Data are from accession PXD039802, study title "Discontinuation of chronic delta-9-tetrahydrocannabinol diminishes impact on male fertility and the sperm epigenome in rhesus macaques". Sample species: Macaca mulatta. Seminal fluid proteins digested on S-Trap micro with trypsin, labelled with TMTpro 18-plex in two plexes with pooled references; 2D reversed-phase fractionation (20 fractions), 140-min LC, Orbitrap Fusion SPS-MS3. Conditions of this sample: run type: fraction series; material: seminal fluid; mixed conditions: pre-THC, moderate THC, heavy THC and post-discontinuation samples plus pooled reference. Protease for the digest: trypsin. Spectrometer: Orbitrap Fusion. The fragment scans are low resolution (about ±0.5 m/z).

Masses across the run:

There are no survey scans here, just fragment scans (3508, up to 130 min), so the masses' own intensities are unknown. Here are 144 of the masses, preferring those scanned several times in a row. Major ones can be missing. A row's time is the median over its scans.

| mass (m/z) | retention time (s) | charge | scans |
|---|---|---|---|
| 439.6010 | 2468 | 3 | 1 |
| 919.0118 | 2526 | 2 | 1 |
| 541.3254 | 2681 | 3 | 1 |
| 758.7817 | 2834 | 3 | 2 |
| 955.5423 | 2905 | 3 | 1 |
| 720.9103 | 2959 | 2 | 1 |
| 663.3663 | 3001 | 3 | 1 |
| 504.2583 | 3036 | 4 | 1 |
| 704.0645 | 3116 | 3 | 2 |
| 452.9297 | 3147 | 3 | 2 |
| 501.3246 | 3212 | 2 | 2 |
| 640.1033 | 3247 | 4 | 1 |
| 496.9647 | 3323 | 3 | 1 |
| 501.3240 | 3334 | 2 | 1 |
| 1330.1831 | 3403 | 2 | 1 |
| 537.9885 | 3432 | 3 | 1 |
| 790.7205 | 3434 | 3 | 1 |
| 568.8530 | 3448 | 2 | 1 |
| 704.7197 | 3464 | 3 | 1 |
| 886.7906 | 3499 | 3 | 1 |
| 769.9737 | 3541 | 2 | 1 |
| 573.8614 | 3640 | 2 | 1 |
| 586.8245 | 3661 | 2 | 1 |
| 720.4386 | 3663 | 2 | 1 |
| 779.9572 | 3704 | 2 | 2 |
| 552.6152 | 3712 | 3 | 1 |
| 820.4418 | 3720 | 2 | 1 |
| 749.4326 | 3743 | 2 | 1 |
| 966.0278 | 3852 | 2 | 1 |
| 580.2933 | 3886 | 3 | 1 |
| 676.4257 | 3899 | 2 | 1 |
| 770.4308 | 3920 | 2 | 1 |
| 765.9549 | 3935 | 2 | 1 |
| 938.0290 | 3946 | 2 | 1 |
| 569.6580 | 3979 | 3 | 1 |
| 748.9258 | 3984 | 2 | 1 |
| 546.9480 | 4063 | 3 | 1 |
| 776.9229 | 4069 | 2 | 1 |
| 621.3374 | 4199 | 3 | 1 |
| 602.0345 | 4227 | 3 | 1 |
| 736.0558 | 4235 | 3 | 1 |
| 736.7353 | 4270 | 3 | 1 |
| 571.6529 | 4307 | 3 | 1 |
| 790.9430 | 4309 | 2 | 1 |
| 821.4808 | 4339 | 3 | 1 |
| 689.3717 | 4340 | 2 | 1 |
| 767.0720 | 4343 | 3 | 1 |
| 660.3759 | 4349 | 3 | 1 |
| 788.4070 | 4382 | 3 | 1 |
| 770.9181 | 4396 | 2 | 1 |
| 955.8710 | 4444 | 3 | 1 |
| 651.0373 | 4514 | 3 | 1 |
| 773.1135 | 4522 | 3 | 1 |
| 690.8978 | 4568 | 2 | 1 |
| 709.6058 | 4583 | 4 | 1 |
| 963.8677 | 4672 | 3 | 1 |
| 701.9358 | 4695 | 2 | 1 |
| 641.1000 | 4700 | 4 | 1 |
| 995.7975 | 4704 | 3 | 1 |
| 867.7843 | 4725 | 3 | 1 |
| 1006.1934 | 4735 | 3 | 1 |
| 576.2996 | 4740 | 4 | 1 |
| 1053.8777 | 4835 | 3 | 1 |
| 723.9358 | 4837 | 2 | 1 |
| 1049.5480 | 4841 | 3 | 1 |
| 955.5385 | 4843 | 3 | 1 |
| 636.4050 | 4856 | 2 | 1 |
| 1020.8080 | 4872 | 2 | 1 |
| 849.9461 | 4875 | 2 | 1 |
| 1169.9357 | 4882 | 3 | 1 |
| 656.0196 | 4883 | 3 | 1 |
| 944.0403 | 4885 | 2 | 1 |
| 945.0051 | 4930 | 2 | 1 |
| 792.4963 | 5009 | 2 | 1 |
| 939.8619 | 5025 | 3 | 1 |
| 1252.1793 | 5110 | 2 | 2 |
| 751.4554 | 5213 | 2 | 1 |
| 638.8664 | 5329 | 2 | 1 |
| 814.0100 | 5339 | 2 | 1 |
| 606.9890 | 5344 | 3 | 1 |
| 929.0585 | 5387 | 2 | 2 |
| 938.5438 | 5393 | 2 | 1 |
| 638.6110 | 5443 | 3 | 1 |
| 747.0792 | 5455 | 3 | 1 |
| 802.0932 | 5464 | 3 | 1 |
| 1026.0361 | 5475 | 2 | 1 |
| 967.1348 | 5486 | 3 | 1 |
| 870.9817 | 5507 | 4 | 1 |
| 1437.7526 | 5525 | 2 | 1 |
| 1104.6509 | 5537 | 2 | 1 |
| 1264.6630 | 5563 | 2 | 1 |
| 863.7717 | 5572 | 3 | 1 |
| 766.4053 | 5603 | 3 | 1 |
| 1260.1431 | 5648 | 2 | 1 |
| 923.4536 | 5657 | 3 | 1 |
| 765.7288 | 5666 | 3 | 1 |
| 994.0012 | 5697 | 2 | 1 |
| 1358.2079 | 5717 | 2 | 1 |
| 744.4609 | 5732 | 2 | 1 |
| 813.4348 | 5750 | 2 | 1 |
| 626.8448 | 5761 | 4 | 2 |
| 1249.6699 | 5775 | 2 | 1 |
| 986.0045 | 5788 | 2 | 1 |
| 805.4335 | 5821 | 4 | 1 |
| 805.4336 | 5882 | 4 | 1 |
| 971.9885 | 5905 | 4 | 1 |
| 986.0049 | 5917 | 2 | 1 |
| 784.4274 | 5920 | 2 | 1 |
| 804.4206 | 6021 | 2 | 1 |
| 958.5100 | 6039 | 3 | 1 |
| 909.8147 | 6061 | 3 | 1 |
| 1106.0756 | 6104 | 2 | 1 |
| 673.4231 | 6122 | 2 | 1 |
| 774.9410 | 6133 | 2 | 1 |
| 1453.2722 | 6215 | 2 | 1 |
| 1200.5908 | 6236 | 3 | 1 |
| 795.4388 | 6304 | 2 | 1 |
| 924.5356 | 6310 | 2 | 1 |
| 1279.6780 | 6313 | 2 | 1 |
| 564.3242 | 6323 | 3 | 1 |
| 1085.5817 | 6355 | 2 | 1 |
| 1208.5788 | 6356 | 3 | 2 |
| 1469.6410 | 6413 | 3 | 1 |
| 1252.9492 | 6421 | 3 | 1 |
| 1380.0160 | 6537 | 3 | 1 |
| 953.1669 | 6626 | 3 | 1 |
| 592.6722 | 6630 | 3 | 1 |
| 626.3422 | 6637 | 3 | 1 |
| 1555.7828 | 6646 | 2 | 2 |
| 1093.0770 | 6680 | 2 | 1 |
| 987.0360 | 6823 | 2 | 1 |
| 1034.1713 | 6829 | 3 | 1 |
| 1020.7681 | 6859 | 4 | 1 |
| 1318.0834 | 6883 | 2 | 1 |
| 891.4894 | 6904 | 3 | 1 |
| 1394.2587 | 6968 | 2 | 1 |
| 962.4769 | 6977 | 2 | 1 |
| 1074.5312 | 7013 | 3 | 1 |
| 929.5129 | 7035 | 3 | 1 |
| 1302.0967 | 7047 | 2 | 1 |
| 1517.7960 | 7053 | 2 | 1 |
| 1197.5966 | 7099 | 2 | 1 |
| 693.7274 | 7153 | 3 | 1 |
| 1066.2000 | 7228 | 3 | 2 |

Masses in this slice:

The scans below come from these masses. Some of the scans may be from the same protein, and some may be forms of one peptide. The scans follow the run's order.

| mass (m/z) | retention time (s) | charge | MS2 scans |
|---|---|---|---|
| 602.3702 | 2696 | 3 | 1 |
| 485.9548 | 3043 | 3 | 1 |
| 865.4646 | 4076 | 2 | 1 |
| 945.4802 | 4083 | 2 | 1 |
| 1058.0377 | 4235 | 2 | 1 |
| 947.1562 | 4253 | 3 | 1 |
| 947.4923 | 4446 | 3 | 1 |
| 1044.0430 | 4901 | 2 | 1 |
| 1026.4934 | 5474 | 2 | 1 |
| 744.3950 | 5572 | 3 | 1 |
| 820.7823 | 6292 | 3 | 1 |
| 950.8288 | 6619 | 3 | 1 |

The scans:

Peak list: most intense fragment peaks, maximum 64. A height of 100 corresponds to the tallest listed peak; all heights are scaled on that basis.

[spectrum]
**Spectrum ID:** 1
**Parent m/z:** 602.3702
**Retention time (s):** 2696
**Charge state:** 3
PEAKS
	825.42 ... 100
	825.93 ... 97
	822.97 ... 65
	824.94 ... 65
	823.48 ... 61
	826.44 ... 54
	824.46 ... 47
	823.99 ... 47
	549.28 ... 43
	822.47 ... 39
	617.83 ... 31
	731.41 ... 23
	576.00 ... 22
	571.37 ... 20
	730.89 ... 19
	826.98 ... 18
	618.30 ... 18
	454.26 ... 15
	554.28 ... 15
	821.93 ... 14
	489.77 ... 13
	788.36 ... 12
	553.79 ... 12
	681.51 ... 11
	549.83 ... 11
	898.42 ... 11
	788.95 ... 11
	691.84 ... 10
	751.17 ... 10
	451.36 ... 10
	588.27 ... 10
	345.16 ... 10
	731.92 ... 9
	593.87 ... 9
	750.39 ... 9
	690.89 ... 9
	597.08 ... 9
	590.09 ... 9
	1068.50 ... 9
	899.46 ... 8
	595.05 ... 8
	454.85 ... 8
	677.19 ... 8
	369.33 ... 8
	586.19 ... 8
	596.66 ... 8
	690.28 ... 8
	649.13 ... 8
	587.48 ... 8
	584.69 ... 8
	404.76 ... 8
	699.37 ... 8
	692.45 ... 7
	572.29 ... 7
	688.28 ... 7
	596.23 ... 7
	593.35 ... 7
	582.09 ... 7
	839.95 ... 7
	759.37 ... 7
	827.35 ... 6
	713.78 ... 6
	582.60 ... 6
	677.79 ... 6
What each peak is:
345.16 y3
571.37 y5
699.37 y6
898.42 y8
1068.50 y10
369.33 b1++
404.76 b2++
454.26 b3++
489.77 b4++
553.79 b5++
617.83 b6++
731.41 b8++
759.37 b9++
596.66 precursor-H2O+++
572.29 y5 isotope
Putative peptide: (tmtpro)-K(tmtpro)AVAQQPEGLR (prob. 90%)

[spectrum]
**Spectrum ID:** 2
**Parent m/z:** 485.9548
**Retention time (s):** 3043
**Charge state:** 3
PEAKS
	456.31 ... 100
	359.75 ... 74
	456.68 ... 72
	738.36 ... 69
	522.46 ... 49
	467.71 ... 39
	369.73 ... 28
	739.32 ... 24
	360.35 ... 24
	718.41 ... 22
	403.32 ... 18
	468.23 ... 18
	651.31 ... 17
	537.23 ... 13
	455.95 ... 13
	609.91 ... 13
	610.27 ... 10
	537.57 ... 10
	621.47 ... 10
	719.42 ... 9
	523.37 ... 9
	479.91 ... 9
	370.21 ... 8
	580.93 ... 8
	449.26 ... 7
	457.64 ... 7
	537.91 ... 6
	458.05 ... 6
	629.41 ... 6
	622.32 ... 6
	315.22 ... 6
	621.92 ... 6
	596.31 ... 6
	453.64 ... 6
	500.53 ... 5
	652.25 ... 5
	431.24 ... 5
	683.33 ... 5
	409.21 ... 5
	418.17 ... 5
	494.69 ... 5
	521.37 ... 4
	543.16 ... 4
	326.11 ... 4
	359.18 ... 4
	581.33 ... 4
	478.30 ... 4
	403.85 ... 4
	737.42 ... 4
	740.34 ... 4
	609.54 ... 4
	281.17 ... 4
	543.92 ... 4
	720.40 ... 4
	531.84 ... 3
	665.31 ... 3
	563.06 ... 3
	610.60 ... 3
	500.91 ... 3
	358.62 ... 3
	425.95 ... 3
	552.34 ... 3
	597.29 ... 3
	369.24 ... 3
What each peak is:
522.46 y2
621.47 y3
718.41 y4
359.75 y4++
403.32 y5++
552.34 b2
651.31 b3
738.36 b4
369.73 b4++
467.71 b6++
479.91 precursor-H2O+++
523.37 y2 isotope
652.25 b3 isotope
719.42 y4 isotope
739.32 b4 isotope
Putative peptide: (tmtpro)-SC(cam)VSPVK(tmtpro)A (prob. 99%)

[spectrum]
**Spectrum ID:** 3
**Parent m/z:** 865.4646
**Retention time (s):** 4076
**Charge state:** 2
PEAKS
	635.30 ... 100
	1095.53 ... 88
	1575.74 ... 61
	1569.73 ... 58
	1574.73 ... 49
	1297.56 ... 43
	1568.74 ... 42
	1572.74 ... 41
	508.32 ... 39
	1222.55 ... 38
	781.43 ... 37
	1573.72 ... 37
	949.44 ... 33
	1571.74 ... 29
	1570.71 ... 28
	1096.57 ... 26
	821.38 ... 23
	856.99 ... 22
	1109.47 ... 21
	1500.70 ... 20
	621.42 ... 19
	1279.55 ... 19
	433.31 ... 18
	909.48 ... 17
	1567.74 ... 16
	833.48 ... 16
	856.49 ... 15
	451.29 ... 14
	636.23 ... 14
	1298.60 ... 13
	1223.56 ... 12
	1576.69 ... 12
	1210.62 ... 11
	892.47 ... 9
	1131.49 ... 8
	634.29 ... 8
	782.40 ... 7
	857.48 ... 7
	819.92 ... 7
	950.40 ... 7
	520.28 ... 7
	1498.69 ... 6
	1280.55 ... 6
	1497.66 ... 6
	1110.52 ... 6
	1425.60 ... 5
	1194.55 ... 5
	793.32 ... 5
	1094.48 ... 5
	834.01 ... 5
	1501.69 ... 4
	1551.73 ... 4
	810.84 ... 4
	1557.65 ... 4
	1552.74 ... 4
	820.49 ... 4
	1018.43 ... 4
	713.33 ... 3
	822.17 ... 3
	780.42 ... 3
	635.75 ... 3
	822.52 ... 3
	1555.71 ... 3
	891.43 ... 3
What each peak is:
451.29 y1
508.32 y2
621.42 y3
781.43 y4
909.48 y5
1095.53 y6
1210.62 y7
1297.56 y8
520.28 b2
635.30 b3
821.38 b4
949.44 b5
1109.47 b6
1222.55 b7
1279.55 b8
891.43 y5-H2O
892.47 y5-NH3
793.32 a4
1194.55 a7
433.31 b1 or y1-H2O
856.49 precursor-H2O++
782.40 y4 isotope
950.40 b5 isotope
1096.57 y6 isotope
1110.52 b6 isotope
1223.56 b7 isotope
1298.60 y8 isotope
Putative peptide: (tmtpro)-QSDWQC(cam)LGK(tmtpro) (prob. 99%)

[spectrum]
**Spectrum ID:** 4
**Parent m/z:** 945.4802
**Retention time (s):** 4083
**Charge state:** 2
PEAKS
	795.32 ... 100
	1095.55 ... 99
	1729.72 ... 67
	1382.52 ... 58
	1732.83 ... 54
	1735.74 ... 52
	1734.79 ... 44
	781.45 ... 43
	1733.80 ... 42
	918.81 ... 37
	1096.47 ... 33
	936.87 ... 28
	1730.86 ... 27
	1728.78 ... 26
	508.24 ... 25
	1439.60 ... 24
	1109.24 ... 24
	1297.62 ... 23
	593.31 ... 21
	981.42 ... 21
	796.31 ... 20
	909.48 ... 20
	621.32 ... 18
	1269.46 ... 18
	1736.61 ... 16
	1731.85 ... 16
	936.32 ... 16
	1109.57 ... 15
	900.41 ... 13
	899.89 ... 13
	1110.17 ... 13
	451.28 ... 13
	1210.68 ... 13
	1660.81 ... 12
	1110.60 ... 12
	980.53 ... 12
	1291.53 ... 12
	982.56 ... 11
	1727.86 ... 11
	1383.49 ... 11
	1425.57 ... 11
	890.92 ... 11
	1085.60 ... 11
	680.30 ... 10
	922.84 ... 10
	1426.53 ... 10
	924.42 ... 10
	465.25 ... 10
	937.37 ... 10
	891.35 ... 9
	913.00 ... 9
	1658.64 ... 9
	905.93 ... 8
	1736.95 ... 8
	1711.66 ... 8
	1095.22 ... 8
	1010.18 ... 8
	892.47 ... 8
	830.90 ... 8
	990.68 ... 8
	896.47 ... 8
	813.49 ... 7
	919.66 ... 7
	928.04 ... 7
Relative to scan 3, the neutral mass is about 160.03 Da heavier. The peaks in common include scan 3's y1, y2, y3, y4, y5, y6, y7 and y8. Shifted by that mass: that scan's b2 to 680.30 (b3 here), b3 to 795.32 (b4 here), b4 to 981.42 (b5 here), b5 to 1109.57 (b6 here), b6 to 1269.46 (b7 here).
What each peak is:
451.28 y1
508.24 y2
621.32 y3
781.45 y4
909.48 y5
1095.55 y6
1210.68 y7
1297.62 y8
1425.57 y9
465.25 b1
593.31 b2
680.30 b3
795.32 b4
981.42 b5
1109.57 b6
1269.46 b7
1382.52 b8
1439.60 b9
936.32 precursor-H2O++
796.31 b4 isotope
982.56 b5 isotope
1096.47 y6 isotope
1383.49 b8 isotope
1426.53 y9 isotope
Putative peptide: (tmtpro)-C(cam)QSDWQC(cam)LGK(tmtpro) (prob. 99%)

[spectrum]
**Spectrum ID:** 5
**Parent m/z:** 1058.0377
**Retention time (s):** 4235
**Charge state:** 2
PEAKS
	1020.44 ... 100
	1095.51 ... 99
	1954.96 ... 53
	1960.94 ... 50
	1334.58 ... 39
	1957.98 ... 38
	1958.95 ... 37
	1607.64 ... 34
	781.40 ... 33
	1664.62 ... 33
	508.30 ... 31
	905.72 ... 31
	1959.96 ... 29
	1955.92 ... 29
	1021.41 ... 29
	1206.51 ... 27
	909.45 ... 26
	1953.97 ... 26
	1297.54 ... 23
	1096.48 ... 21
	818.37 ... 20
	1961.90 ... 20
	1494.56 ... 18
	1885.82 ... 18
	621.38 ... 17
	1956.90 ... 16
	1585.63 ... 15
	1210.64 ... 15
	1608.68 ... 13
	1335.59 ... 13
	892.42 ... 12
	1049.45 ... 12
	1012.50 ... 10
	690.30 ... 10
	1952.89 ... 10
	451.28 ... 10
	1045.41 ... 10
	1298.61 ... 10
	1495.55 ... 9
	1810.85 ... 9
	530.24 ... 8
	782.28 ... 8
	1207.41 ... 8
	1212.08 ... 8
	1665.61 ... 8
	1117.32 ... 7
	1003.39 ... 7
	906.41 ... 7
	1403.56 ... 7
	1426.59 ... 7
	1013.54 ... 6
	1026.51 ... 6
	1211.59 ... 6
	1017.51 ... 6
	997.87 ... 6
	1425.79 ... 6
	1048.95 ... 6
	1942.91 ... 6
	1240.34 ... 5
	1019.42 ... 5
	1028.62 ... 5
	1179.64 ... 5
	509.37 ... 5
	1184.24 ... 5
Compared with scan 4, the neutral mass is about 225.12 Da heavier. The peaks in common include scan 4's y2, y3, y4, y5, y6, y7, y8 and y9. Moved by the same mass: that scan's b1 to 690.30 (b3 here), b2 to 818.37 (b4 here), b4 to 1020.44 (b6 here), b5 to 1206.51 (b7 here), b6 to 1334.58 (b8 here).
What each peak is:
451.28 y1
508.30 y2
621.38 y3
781.40 y4
909.45 y5
1095.51 y6
1210.64 y7
1297.54 y8
1425.79 y9
1585.63 y10
530.24 b2
690.30 b3
818.37 b4
1020.44 b6
1206.51 b7
1334.58 b8
1494.56 b9
1607.64 b10
1664.62 b11
892.42 y5-NH3
1003.39 b6-NH3
1048.95 precursor-H2O++
509.37 y2 isotope
782.28 y4 isotope
1021.41 b6 isotope
1096.48 y6 isotope
1207.41 b7 isotope
1211.59 y7 isotope
1298.61 y8 isotope
1335.59 b8 isotope
1495.55 b9 isotope
1608.68 b10 isotope
1665.61 b11 isotope
Putative peptide: (tmtpro)-PQC(cam)QSDWQC(cam)LGK(tmtpro) (prob. 99%)

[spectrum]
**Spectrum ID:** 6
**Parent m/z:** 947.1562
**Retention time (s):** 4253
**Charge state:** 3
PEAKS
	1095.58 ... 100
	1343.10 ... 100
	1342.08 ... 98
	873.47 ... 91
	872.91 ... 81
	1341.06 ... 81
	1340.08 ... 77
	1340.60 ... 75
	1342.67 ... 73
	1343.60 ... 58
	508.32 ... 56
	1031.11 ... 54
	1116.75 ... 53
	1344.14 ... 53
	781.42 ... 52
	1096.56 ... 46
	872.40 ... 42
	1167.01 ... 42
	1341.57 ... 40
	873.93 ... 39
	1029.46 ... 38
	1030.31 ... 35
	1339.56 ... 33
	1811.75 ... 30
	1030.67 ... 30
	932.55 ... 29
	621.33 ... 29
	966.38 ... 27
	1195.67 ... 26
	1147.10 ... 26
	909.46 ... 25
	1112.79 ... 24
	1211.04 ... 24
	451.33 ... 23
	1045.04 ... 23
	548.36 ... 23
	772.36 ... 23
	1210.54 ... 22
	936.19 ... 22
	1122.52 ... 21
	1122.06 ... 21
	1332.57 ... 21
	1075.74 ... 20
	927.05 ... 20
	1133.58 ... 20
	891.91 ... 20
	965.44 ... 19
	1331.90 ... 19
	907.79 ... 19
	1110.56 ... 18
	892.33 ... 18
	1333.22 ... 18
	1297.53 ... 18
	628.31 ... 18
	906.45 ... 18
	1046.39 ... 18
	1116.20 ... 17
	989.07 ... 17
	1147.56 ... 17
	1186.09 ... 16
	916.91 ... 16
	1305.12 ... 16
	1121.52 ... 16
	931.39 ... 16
Against scan 5, the neutral mass is about 724.39 Da heavier. The peaks in common include that scan's y1, y2, y3, y4, y5, y6, y7 and y8.
What each peak is:
451.33 y1
508.32 y2
621.33 y3
781.42 y4
909.46 y5
1095.58 y6
548.36 y6++
1210.54 y7
1297.53 y8
1122.52 y13++
1029.46 b3
628.31 b5++
772.36 b7++
872.91 b9++
966.38 b10++
1167.01 b13++
1186.09 b14-H2O++
1096.56 y6 isotope
Putative peptide: (tmtpro)-YEK(tmtpro)PQC(cam)QSDWQC(cam)LGK(tmtpro) (prob. 90%)

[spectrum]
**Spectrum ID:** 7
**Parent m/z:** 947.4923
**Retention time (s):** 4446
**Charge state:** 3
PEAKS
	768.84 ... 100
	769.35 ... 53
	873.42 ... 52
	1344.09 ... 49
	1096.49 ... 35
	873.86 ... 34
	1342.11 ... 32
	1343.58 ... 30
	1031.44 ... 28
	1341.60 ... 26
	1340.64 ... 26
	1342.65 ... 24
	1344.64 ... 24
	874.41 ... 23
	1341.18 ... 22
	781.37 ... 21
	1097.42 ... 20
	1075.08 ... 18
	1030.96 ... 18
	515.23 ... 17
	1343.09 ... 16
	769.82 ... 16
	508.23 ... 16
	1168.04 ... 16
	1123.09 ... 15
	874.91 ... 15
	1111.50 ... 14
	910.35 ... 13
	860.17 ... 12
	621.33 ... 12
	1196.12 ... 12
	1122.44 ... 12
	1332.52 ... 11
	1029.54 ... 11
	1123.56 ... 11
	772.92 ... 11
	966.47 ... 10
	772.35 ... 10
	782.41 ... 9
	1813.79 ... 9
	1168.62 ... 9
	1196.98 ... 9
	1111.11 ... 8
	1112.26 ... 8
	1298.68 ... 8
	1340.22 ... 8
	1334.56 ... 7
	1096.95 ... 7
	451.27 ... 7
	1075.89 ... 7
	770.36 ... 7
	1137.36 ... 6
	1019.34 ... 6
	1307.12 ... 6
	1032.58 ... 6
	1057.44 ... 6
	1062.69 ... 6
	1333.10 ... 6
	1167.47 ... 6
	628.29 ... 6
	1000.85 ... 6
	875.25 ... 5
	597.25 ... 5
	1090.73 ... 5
Relative to scan 6, the neutral mass is about 1.01 Da heavier. The peaks in common include scan 6's b7++, b10++, b13++, y1, y2, y3, y4 and y13++.
What each peak is:
451.27 y1
508.23 y2
621.33 y3
781.37 y4
910.35 y5
1096.49 y6
1298.68 y8
1122.44 y13++
597.25 b2
1029.54 b3
515.23 b3++
772.35 b7++
873.42 b9++
966.47 b10++
1030.96 b11++
1167.47 b13++
782.41 y4 isotope
Putative peptide: (tmtpro)-YEK(tmtpro)PQC(cam)QSDWQ(deam)C(cam)LGK(tmtpro) (prob. 70%); alternatively (tmtpro)-YEK(tmtpro)PQ(deam)C(cam)QSDWQC(cam)LGK(tmtpro) (prob. 20%); alternatively (tmtpro)-YEK(tmtpro)PQC(cam)Q(deam)SDWQC(cam)LGK(tmtpro) (prob. 10%)
Positional isomers that this scan does not fully resolve.

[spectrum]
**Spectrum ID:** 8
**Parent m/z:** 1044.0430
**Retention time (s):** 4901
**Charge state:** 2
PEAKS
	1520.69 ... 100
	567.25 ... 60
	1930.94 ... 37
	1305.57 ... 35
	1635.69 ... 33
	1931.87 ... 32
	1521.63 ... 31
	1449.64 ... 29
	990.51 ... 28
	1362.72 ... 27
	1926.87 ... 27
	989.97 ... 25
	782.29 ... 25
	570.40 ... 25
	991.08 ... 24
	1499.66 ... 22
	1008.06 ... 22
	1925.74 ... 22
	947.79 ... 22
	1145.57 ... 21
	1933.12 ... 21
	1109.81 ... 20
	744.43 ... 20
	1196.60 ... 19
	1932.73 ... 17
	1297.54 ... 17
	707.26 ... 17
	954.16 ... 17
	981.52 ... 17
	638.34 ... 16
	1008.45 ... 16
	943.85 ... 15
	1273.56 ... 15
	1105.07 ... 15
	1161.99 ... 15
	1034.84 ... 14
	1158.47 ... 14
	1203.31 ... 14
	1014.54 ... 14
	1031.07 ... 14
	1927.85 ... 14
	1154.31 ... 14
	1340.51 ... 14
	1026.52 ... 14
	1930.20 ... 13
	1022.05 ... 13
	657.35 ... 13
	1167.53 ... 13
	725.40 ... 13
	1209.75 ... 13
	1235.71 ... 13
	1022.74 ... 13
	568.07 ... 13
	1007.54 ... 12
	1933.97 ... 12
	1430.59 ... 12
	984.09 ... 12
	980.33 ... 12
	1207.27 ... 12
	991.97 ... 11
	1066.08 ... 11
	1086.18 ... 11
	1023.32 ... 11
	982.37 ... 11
What each peak is:
570.40 y5
657.35 y6
744.43 y7
1305.57 y12
1362.72 y13
1449.64 y14
1520.69 y15
1635.69 y16
567.25 b2
638.34 b3
782.29 b5
1430.59 b11
707.26 b4-H2O
1499.66 b12-H2O
1014.54 a7
725.40 b4 or y14++
1034.84 precursor-H2O++
568.07 b2 isotope
1521.63 y15 isotope
Putative peptide: (tmtpro)-FDASGPYSTLSSPQLGR (prob. 99%)

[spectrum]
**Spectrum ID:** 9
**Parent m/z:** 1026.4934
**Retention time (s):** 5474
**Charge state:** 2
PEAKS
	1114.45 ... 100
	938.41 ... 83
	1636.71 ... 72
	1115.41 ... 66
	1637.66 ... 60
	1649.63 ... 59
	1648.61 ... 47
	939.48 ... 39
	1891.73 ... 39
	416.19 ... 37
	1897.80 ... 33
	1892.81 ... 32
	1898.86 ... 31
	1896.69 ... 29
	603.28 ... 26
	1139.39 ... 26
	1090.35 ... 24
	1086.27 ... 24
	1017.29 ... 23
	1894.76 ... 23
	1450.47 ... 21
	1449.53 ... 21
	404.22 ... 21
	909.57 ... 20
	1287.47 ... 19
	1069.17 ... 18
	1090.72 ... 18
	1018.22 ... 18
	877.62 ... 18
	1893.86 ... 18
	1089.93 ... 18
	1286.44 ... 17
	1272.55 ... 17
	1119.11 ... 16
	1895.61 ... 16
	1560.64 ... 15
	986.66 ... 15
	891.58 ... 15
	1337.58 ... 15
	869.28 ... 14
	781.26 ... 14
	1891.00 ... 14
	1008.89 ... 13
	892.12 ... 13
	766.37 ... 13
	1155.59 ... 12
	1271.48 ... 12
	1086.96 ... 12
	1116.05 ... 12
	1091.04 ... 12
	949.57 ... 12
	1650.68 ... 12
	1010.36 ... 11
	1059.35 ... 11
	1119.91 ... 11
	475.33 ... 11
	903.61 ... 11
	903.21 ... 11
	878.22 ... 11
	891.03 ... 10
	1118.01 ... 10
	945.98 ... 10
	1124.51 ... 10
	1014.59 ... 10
What each peak is:
416.19 y4
781.26 y7
1114.45 y9
1286.44 y11
1449.53 y12
1648.61 y14
404.22 b1
475.33 b2
603.28 b3
766.37 b4
938.41 b6
1124.51 b7
1271.48 b8
1636.71 b11
1560.64 y13-NH3
1017.29 precursor-H2O++
939.48 b6 isotope
1115.41 y9 isotope
1450.47 y12 isotope
1637.66 b11 isotope
1649.63 y14 isotope
Putative peptide: (tmtpro)-VAQYGDWFSYDGSPR (prob. 99%)

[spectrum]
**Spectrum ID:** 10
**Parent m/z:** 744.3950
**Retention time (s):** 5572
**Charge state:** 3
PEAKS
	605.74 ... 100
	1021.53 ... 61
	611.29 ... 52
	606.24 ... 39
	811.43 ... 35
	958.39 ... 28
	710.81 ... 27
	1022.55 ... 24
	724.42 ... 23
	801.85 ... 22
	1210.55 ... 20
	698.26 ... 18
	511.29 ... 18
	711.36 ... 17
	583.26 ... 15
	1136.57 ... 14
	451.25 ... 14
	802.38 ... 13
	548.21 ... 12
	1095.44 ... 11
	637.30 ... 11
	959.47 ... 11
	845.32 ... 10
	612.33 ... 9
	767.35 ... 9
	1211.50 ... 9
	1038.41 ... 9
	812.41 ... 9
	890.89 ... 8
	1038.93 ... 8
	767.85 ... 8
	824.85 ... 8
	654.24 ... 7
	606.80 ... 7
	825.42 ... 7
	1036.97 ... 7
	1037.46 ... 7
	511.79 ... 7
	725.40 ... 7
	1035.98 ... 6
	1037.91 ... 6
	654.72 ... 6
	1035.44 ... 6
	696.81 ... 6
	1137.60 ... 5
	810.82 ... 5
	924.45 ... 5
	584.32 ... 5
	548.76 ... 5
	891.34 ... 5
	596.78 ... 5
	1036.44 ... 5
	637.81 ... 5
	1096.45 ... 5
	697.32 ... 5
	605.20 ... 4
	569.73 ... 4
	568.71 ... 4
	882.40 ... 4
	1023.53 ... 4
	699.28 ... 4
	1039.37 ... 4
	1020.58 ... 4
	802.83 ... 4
What each peak is:
451.25 y1
611.29 y2
724.42 y3
811.43 y4
924.45 y5
1021.53 y6
511.29 y6++
1136.57 y7
568.71 y7++
637.30 y8++
767.35 y10++
824.85 y11++
583.26 b2
698.26 b3
845.32 b4
958.39 b5
1095.44 b6
548.21 b6++
1210.55 b7
605.74 b7++
654.24 b8++
710.81 b9++
810.82 b11++
890.89 b12++
801.85 b11-H2O++
584.32 b2 isotope
612.33 y2 isotope
699.28 b3 isotope
725.40 y3 isotope
812.41 y4 isotope
959.47 b5 isotope
1022.55 y6 isotope
1096.45 b6 isotope
1137.60 y7 isotope
1211.50 b7 isotope
Putative peptide: (tmtpro)-YN(deam)DFLHDPLSLC(cam)K(tmtpro) (prob. 98%)

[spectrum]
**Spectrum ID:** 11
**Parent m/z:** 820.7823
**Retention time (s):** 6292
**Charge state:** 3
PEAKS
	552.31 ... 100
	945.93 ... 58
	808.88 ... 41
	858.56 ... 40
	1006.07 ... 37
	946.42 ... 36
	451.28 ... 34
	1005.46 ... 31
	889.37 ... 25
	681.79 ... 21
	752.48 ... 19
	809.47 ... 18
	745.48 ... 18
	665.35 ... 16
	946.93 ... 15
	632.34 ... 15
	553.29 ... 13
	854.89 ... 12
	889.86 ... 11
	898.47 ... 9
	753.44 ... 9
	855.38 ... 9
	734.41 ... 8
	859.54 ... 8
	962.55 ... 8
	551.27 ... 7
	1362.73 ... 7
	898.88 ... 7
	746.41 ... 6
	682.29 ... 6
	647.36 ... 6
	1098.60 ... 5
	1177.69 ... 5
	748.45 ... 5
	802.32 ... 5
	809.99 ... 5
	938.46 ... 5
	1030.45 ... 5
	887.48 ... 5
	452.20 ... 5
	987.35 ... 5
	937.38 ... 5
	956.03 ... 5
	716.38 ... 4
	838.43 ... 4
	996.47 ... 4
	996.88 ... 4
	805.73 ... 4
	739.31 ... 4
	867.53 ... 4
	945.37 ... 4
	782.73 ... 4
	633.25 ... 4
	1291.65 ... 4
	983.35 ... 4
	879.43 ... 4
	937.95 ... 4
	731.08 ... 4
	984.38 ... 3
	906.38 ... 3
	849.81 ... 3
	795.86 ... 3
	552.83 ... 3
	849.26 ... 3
What each peak is:
451.28 y1
552.31 y2
665.35 y3
752.48 y4
1098.60 y7
632.34 b3
745.48 b4
1177.69 b8
1291.65 b9
1362.73 b10
681.79 b10++
854.89 b13++
898.47 b14++
1005.46 b16++
647.36 y3-H2O
734.41 y4-H2O
889.37 b14-H2O++
945.93 b15-H2O++
996.47 b16-H2O++
858.56 b5 or y13++
452.20 y1 isotope
746.41 b4 isotope
753.44 y4 isotope
Putative peptide: (tmtpro)-DVILLGDFNADC(cam)ASLTK(tmtpro) (prob. 99%)

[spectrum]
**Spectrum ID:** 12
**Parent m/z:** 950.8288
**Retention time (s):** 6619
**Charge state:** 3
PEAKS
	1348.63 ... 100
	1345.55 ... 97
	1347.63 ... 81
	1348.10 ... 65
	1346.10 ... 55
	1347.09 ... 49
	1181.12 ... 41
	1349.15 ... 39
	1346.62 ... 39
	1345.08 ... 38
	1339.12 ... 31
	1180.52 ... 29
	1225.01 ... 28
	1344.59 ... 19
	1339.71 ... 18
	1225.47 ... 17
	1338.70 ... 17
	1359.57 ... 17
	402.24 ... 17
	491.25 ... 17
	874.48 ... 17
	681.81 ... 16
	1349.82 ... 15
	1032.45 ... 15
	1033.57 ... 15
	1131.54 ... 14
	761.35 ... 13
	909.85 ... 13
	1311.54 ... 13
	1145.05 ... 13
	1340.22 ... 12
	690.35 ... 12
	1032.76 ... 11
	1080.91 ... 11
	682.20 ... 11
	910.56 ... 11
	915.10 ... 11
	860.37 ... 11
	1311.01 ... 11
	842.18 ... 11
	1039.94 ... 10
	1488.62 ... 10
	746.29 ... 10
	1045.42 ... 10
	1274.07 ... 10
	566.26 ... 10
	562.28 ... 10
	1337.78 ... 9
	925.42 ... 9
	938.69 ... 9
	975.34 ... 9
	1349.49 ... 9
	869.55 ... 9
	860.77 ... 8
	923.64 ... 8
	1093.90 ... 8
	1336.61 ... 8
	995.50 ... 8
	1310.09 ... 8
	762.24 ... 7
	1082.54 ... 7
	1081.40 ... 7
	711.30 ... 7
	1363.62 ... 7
What each peak is:
402.24 y3
1032.45 y8
681.81 y11++
746.29 y12++
860.37 y14++
925.42 y15++
1045.42 y17++
1080.91 y18++
1145.05 y19++
1180.52 y20++
491.25 b1
562.28 b2
690.35 b3
761.35 b4
874.48 b5
1131.54 b7
1359.57 b9
1488.62 b10
909.85 b13++
1039.94 b15++
1225.01 b18++
1339.12 b20++
762.24 b4 isotope
Putative peptide: (tmtpro)-WAQALQEVEESSRPYLQEVQR (prob. 99%)

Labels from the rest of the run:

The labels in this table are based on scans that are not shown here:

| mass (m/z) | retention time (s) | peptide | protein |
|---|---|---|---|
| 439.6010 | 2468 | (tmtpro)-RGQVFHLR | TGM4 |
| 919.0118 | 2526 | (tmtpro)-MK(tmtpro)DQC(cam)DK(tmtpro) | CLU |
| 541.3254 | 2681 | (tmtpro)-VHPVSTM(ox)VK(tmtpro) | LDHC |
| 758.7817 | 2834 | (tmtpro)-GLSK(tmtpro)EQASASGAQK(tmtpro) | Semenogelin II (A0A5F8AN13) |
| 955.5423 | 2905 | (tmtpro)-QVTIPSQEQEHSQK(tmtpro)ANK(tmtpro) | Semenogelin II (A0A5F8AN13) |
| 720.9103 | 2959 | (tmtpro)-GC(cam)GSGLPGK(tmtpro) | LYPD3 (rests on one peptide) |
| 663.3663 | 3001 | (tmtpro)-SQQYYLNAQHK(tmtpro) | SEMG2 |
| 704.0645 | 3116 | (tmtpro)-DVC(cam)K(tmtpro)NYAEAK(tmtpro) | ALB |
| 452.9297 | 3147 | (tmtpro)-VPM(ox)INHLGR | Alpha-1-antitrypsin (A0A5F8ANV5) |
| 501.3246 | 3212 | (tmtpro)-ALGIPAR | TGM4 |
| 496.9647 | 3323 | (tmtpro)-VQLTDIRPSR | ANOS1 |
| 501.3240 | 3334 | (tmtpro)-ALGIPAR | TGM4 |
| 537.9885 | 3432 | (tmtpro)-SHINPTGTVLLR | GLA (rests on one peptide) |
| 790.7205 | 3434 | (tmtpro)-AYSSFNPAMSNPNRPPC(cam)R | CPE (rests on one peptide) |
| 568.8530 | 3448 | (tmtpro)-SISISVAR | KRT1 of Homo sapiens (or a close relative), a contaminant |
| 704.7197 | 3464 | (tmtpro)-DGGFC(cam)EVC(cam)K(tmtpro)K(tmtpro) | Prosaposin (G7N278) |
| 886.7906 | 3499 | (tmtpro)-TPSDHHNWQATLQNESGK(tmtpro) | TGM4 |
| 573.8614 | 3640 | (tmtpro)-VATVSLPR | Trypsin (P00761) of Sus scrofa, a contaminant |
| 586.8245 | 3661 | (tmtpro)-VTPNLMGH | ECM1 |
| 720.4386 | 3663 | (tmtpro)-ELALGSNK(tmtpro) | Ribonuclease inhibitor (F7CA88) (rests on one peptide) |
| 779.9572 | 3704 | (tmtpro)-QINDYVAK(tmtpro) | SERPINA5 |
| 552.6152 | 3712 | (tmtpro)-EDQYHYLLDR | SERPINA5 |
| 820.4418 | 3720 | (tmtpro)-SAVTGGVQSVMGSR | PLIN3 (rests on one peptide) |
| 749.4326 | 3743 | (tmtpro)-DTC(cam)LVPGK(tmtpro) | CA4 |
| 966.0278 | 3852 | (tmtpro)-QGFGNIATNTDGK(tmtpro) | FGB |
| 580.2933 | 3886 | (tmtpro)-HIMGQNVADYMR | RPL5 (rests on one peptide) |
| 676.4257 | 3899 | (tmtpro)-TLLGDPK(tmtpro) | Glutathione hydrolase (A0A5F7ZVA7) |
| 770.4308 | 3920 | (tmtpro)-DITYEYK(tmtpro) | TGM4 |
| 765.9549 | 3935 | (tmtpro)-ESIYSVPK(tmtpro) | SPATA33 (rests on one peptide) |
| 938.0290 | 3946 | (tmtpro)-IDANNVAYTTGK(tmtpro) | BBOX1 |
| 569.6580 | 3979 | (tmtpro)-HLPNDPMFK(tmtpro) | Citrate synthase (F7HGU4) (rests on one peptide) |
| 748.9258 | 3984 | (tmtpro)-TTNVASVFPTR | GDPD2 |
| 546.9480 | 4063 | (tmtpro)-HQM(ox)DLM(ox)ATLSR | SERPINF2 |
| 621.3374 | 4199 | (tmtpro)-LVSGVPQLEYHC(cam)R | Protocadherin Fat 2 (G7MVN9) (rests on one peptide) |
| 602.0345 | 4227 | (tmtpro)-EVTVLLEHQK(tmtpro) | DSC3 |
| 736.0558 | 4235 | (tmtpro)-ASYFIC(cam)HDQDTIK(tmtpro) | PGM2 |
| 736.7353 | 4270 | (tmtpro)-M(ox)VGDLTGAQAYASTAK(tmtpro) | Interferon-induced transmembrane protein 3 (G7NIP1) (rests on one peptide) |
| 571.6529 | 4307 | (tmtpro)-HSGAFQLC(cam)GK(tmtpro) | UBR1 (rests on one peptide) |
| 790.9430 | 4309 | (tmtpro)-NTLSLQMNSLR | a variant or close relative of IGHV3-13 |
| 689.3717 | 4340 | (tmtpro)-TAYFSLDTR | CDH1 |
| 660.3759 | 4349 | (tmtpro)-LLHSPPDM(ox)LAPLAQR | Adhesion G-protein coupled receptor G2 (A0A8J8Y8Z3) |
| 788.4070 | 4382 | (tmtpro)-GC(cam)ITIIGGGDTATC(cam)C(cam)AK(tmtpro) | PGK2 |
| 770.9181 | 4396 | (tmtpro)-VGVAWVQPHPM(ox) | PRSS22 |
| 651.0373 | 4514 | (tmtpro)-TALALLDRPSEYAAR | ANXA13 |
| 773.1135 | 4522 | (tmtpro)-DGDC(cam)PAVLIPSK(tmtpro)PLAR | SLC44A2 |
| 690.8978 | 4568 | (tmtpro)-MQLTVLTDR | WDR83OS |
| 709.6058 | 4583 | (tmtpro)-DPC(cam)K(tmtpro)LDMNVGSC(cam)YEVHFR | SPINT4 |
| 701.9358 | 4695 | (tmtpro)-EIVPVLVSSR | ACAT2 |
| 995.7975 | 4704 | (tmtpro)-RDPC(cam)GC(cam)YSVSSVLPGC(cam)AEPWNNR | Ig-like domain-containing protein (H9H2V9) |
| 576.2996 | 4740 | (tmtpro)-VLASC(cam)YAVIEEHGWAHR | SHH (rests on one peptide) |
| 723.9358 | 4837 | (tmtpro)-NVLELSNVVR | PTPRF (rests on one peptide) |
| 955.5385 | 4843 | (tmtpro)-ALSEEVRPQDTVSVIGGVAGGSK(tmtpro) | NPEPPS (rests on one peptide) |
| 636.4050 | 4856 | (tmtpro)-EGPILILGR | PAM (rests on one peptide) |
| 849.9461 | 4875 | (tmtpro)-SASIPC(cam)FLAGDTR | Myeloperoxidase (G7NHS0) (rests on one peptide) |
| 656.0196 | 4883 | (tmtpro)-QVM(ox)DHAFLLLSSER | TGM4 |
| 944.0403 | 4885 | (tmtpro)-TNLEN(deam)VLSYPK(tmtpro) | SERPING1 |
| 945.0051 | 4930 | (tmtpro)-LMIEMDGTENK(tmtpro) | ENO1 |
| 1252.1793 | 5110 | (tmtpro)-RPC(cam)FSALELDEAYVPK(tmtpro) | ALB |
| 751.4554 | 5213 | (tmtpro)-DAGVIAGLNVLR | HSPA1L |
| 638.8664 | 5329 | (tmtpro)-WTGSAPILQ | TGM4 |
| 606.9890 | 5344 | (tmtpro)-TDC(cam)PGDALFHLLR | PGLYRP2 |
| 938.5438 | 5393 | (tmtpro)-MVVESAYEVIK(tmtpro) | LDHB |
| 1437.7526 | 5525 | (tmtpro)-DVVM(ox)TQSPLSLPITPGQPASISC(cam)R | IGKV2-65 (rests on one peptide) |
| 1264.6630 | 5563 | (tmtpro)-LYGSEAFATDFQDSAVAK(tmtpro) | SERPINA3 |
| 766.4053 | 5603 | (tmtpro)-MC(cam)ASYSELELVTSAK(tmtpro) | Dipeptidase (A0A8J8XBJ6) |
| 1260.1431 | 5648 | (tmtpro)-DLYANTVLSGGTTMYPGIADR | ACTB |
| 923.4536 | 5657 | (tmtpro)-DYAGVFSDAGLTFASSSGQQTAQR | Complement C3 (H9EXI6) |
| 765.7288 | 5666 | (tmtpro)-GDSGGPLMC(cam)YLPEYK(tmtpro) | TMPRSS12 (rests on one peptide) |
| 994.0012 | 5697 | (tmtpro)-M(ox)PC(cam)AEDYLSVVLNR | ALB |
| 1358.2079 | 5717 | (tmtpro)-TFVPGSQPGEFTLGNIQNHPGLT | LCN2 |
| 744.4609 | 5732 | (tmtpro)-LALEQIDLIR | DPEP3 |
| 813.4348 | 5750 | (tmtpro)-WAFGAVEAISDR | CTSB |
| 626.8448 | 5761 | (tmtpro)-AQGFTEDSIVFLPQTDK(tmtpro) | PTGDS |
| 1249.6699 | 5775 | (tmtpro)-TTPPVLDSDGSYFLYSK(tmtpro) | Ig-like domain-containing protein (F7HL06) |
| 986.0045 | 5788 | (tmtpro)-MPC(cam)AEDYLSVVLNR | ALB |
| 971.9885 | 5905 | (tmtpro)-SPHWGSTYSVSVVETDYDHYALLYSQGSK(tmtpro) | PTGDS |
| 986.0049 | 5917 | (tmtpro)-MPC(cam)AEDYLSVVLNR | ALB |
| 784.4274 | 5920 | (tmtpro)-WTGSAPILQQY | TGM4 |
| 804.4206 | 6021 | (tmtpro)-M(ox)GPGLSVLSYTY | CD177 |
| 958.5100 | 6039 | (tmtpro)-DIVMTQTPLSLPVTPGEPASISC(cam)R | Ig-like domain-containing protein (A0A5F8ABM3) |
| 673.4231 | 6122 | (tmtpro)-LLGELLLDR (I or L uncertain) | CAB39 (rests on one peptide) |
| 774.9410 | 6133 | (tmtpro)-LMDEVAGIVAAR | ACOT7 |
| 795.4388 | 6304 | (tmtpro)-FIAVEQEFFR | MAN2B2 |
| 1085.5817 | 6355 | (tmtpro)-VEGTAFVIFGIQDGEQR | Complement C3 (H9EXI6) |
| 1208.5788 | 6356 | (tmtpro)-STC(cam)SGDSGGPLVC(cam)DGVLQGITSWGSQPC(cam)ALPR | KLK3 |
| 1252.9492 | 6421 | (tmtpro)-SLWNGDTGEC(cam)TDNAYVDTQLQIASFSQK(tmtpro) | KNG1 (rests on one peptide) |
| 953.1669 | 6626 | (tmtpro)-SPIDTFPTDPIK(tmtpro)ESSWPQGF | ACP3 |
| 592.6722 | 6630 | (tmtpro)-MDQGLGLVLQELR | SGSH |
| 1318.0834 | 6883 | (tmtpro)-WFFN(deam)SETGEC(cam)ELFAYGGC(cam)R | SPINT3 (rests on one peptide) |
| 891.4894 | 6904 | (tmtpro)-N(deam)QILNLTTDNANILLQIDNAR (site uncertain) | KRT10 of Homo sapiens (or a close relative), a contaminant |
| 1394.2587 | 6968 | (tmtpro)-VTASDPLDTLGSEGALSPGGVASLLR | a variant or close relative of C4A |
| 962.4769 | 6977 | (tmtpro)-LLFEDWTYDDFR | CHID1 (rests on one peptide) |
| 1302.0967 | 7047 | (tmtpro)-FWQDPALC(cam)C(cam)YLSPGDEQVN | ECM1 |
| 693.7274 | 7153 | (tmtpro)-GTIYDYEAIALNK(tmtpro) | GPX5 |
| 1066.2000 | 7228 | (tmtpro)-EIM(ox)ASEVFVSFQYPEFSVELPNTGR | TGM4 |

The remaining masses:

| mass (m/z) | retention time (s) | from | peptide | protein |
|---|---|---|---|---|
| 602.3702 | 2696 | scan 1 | (tmtpro)-K(tmtpro)AVAQQPEGLR | PROM2 |
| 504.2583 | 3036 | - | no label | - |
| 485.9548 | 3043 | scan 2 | (tmtpro)-SC(cam)VSPVK(tmtpro)A | SLPI |
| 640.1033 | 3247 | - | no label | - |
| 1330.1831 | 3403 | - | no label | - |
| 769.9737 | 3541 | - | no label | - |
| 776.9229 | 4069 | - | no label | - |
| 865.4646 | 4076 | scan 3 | (tmtpro)-QSDWQC(cam)LGK(tmtpro) | SLPI |
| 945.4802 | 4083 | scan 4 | (tmtpro)-C(cam)QSDWQC(cam)LGK(tmtpro) | SLPI |
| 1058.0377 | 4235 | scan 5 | (tmtpro)-PQC(cam)QSDWQC(cam)LGK(tmtpro) | SLPI |
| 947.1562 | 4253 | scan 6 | (tmtpro)-YEK(tmtpro)PQC(cam)QSDWQC(cam)LGK(tmtpro) | SLPI |
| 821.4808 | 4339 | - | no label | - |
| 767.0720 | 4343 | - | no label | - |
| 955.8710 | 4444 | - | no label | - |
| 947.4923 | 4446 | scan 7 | (tmtpro)-YEK(tmtpro)PQC(cam)QSDWQ(deam)C(cam)LGK(tmtpro) (site uncertain) | SLPI |
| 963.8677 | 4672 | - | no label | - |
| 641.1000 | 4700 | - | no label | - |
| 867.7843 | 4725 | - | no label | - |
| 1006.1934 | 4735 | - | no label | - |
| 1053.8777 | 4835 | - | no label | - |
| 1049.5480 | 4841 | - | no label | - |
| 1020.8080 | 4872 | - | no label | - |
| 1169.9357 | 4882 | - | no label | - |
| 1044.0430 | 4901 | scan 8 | (tmtpro)-FDASGPYSTLSSPQLGR | DNASE1L1 |
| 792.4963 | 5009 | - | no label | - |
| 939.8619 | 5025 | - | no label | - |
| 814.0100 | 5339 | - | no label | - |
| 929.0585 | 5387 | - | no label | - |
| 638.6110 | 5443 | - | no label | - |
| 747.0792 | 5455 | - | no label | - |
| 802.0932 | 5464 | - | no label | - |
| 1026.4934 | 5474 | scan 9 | (tmtpro)-VAQYGDWFSYDGSPR | PLBD2 |
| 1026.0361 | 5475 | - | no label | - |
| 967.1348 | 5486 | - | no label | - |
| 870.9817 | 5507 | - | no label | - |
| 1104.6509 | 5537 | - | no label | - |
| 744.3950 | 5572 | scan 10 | (tmtpro)-YN(deam)DFLHDPLSLC(cam)K(tmtpro) | PLBD2 |
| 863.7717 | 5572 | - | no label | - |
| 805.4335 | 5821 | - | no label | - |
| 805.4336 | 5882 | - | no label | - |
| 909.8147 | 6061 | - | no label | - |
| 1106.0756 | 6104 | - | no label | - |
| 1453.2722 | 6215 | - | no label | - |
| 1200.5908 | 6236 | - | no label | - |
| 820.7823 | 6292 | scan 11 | (tmtpro)-DVILLGDFNADC(cam)ASLTK(tmtpro) | DNASE1L1 |
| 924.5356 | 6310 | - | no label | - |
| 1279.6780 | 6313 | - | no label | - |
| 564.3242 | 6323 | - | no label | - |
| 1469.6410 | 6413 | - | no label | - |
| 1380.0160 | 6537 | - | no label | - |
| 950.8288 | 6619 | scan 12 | (tmtpro)-WAQALQEVEESSRPYLQEVQR | PROM2 |
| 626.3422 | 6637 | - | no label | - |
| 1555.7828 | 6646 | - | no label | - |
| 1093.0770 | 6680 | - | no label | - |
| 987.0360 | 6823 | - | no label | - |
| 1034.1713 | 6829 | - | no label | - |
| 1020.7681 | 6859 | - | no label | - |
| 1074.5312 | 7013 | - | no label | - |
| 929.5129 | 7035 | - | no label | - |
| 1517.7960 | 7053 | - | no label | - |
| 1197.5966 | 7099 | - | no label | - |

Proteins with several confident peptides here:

- Scans 1 and 12: 2 peptides of Prominin 2 (PROM2, A0A5F8ALX6). These scans cover residues 375-385 and 400-420 of its 834 residues.
- Scans 2, 3, 4, 5, 6 and 7: 5 peptides of WAP four-disulfide core domain protein 5 (SLPI, A0A5F7ZQ54). These scans cover residues 46-60 and 125-132 of its 132 residues.
- Scans 8 and 11: 2 peptides of Deoxyribonuclease (DNASE1L1, F7FYN3). These scans cover residues 76-92 and 176-192 of its 302 residues.
- Scans 9 and 10: 2 peptides of Phospholipase B-like (PLBD2, A0A5F7ZMA3). These scans cover residues 444-458 and 481-493 of its 653 residues.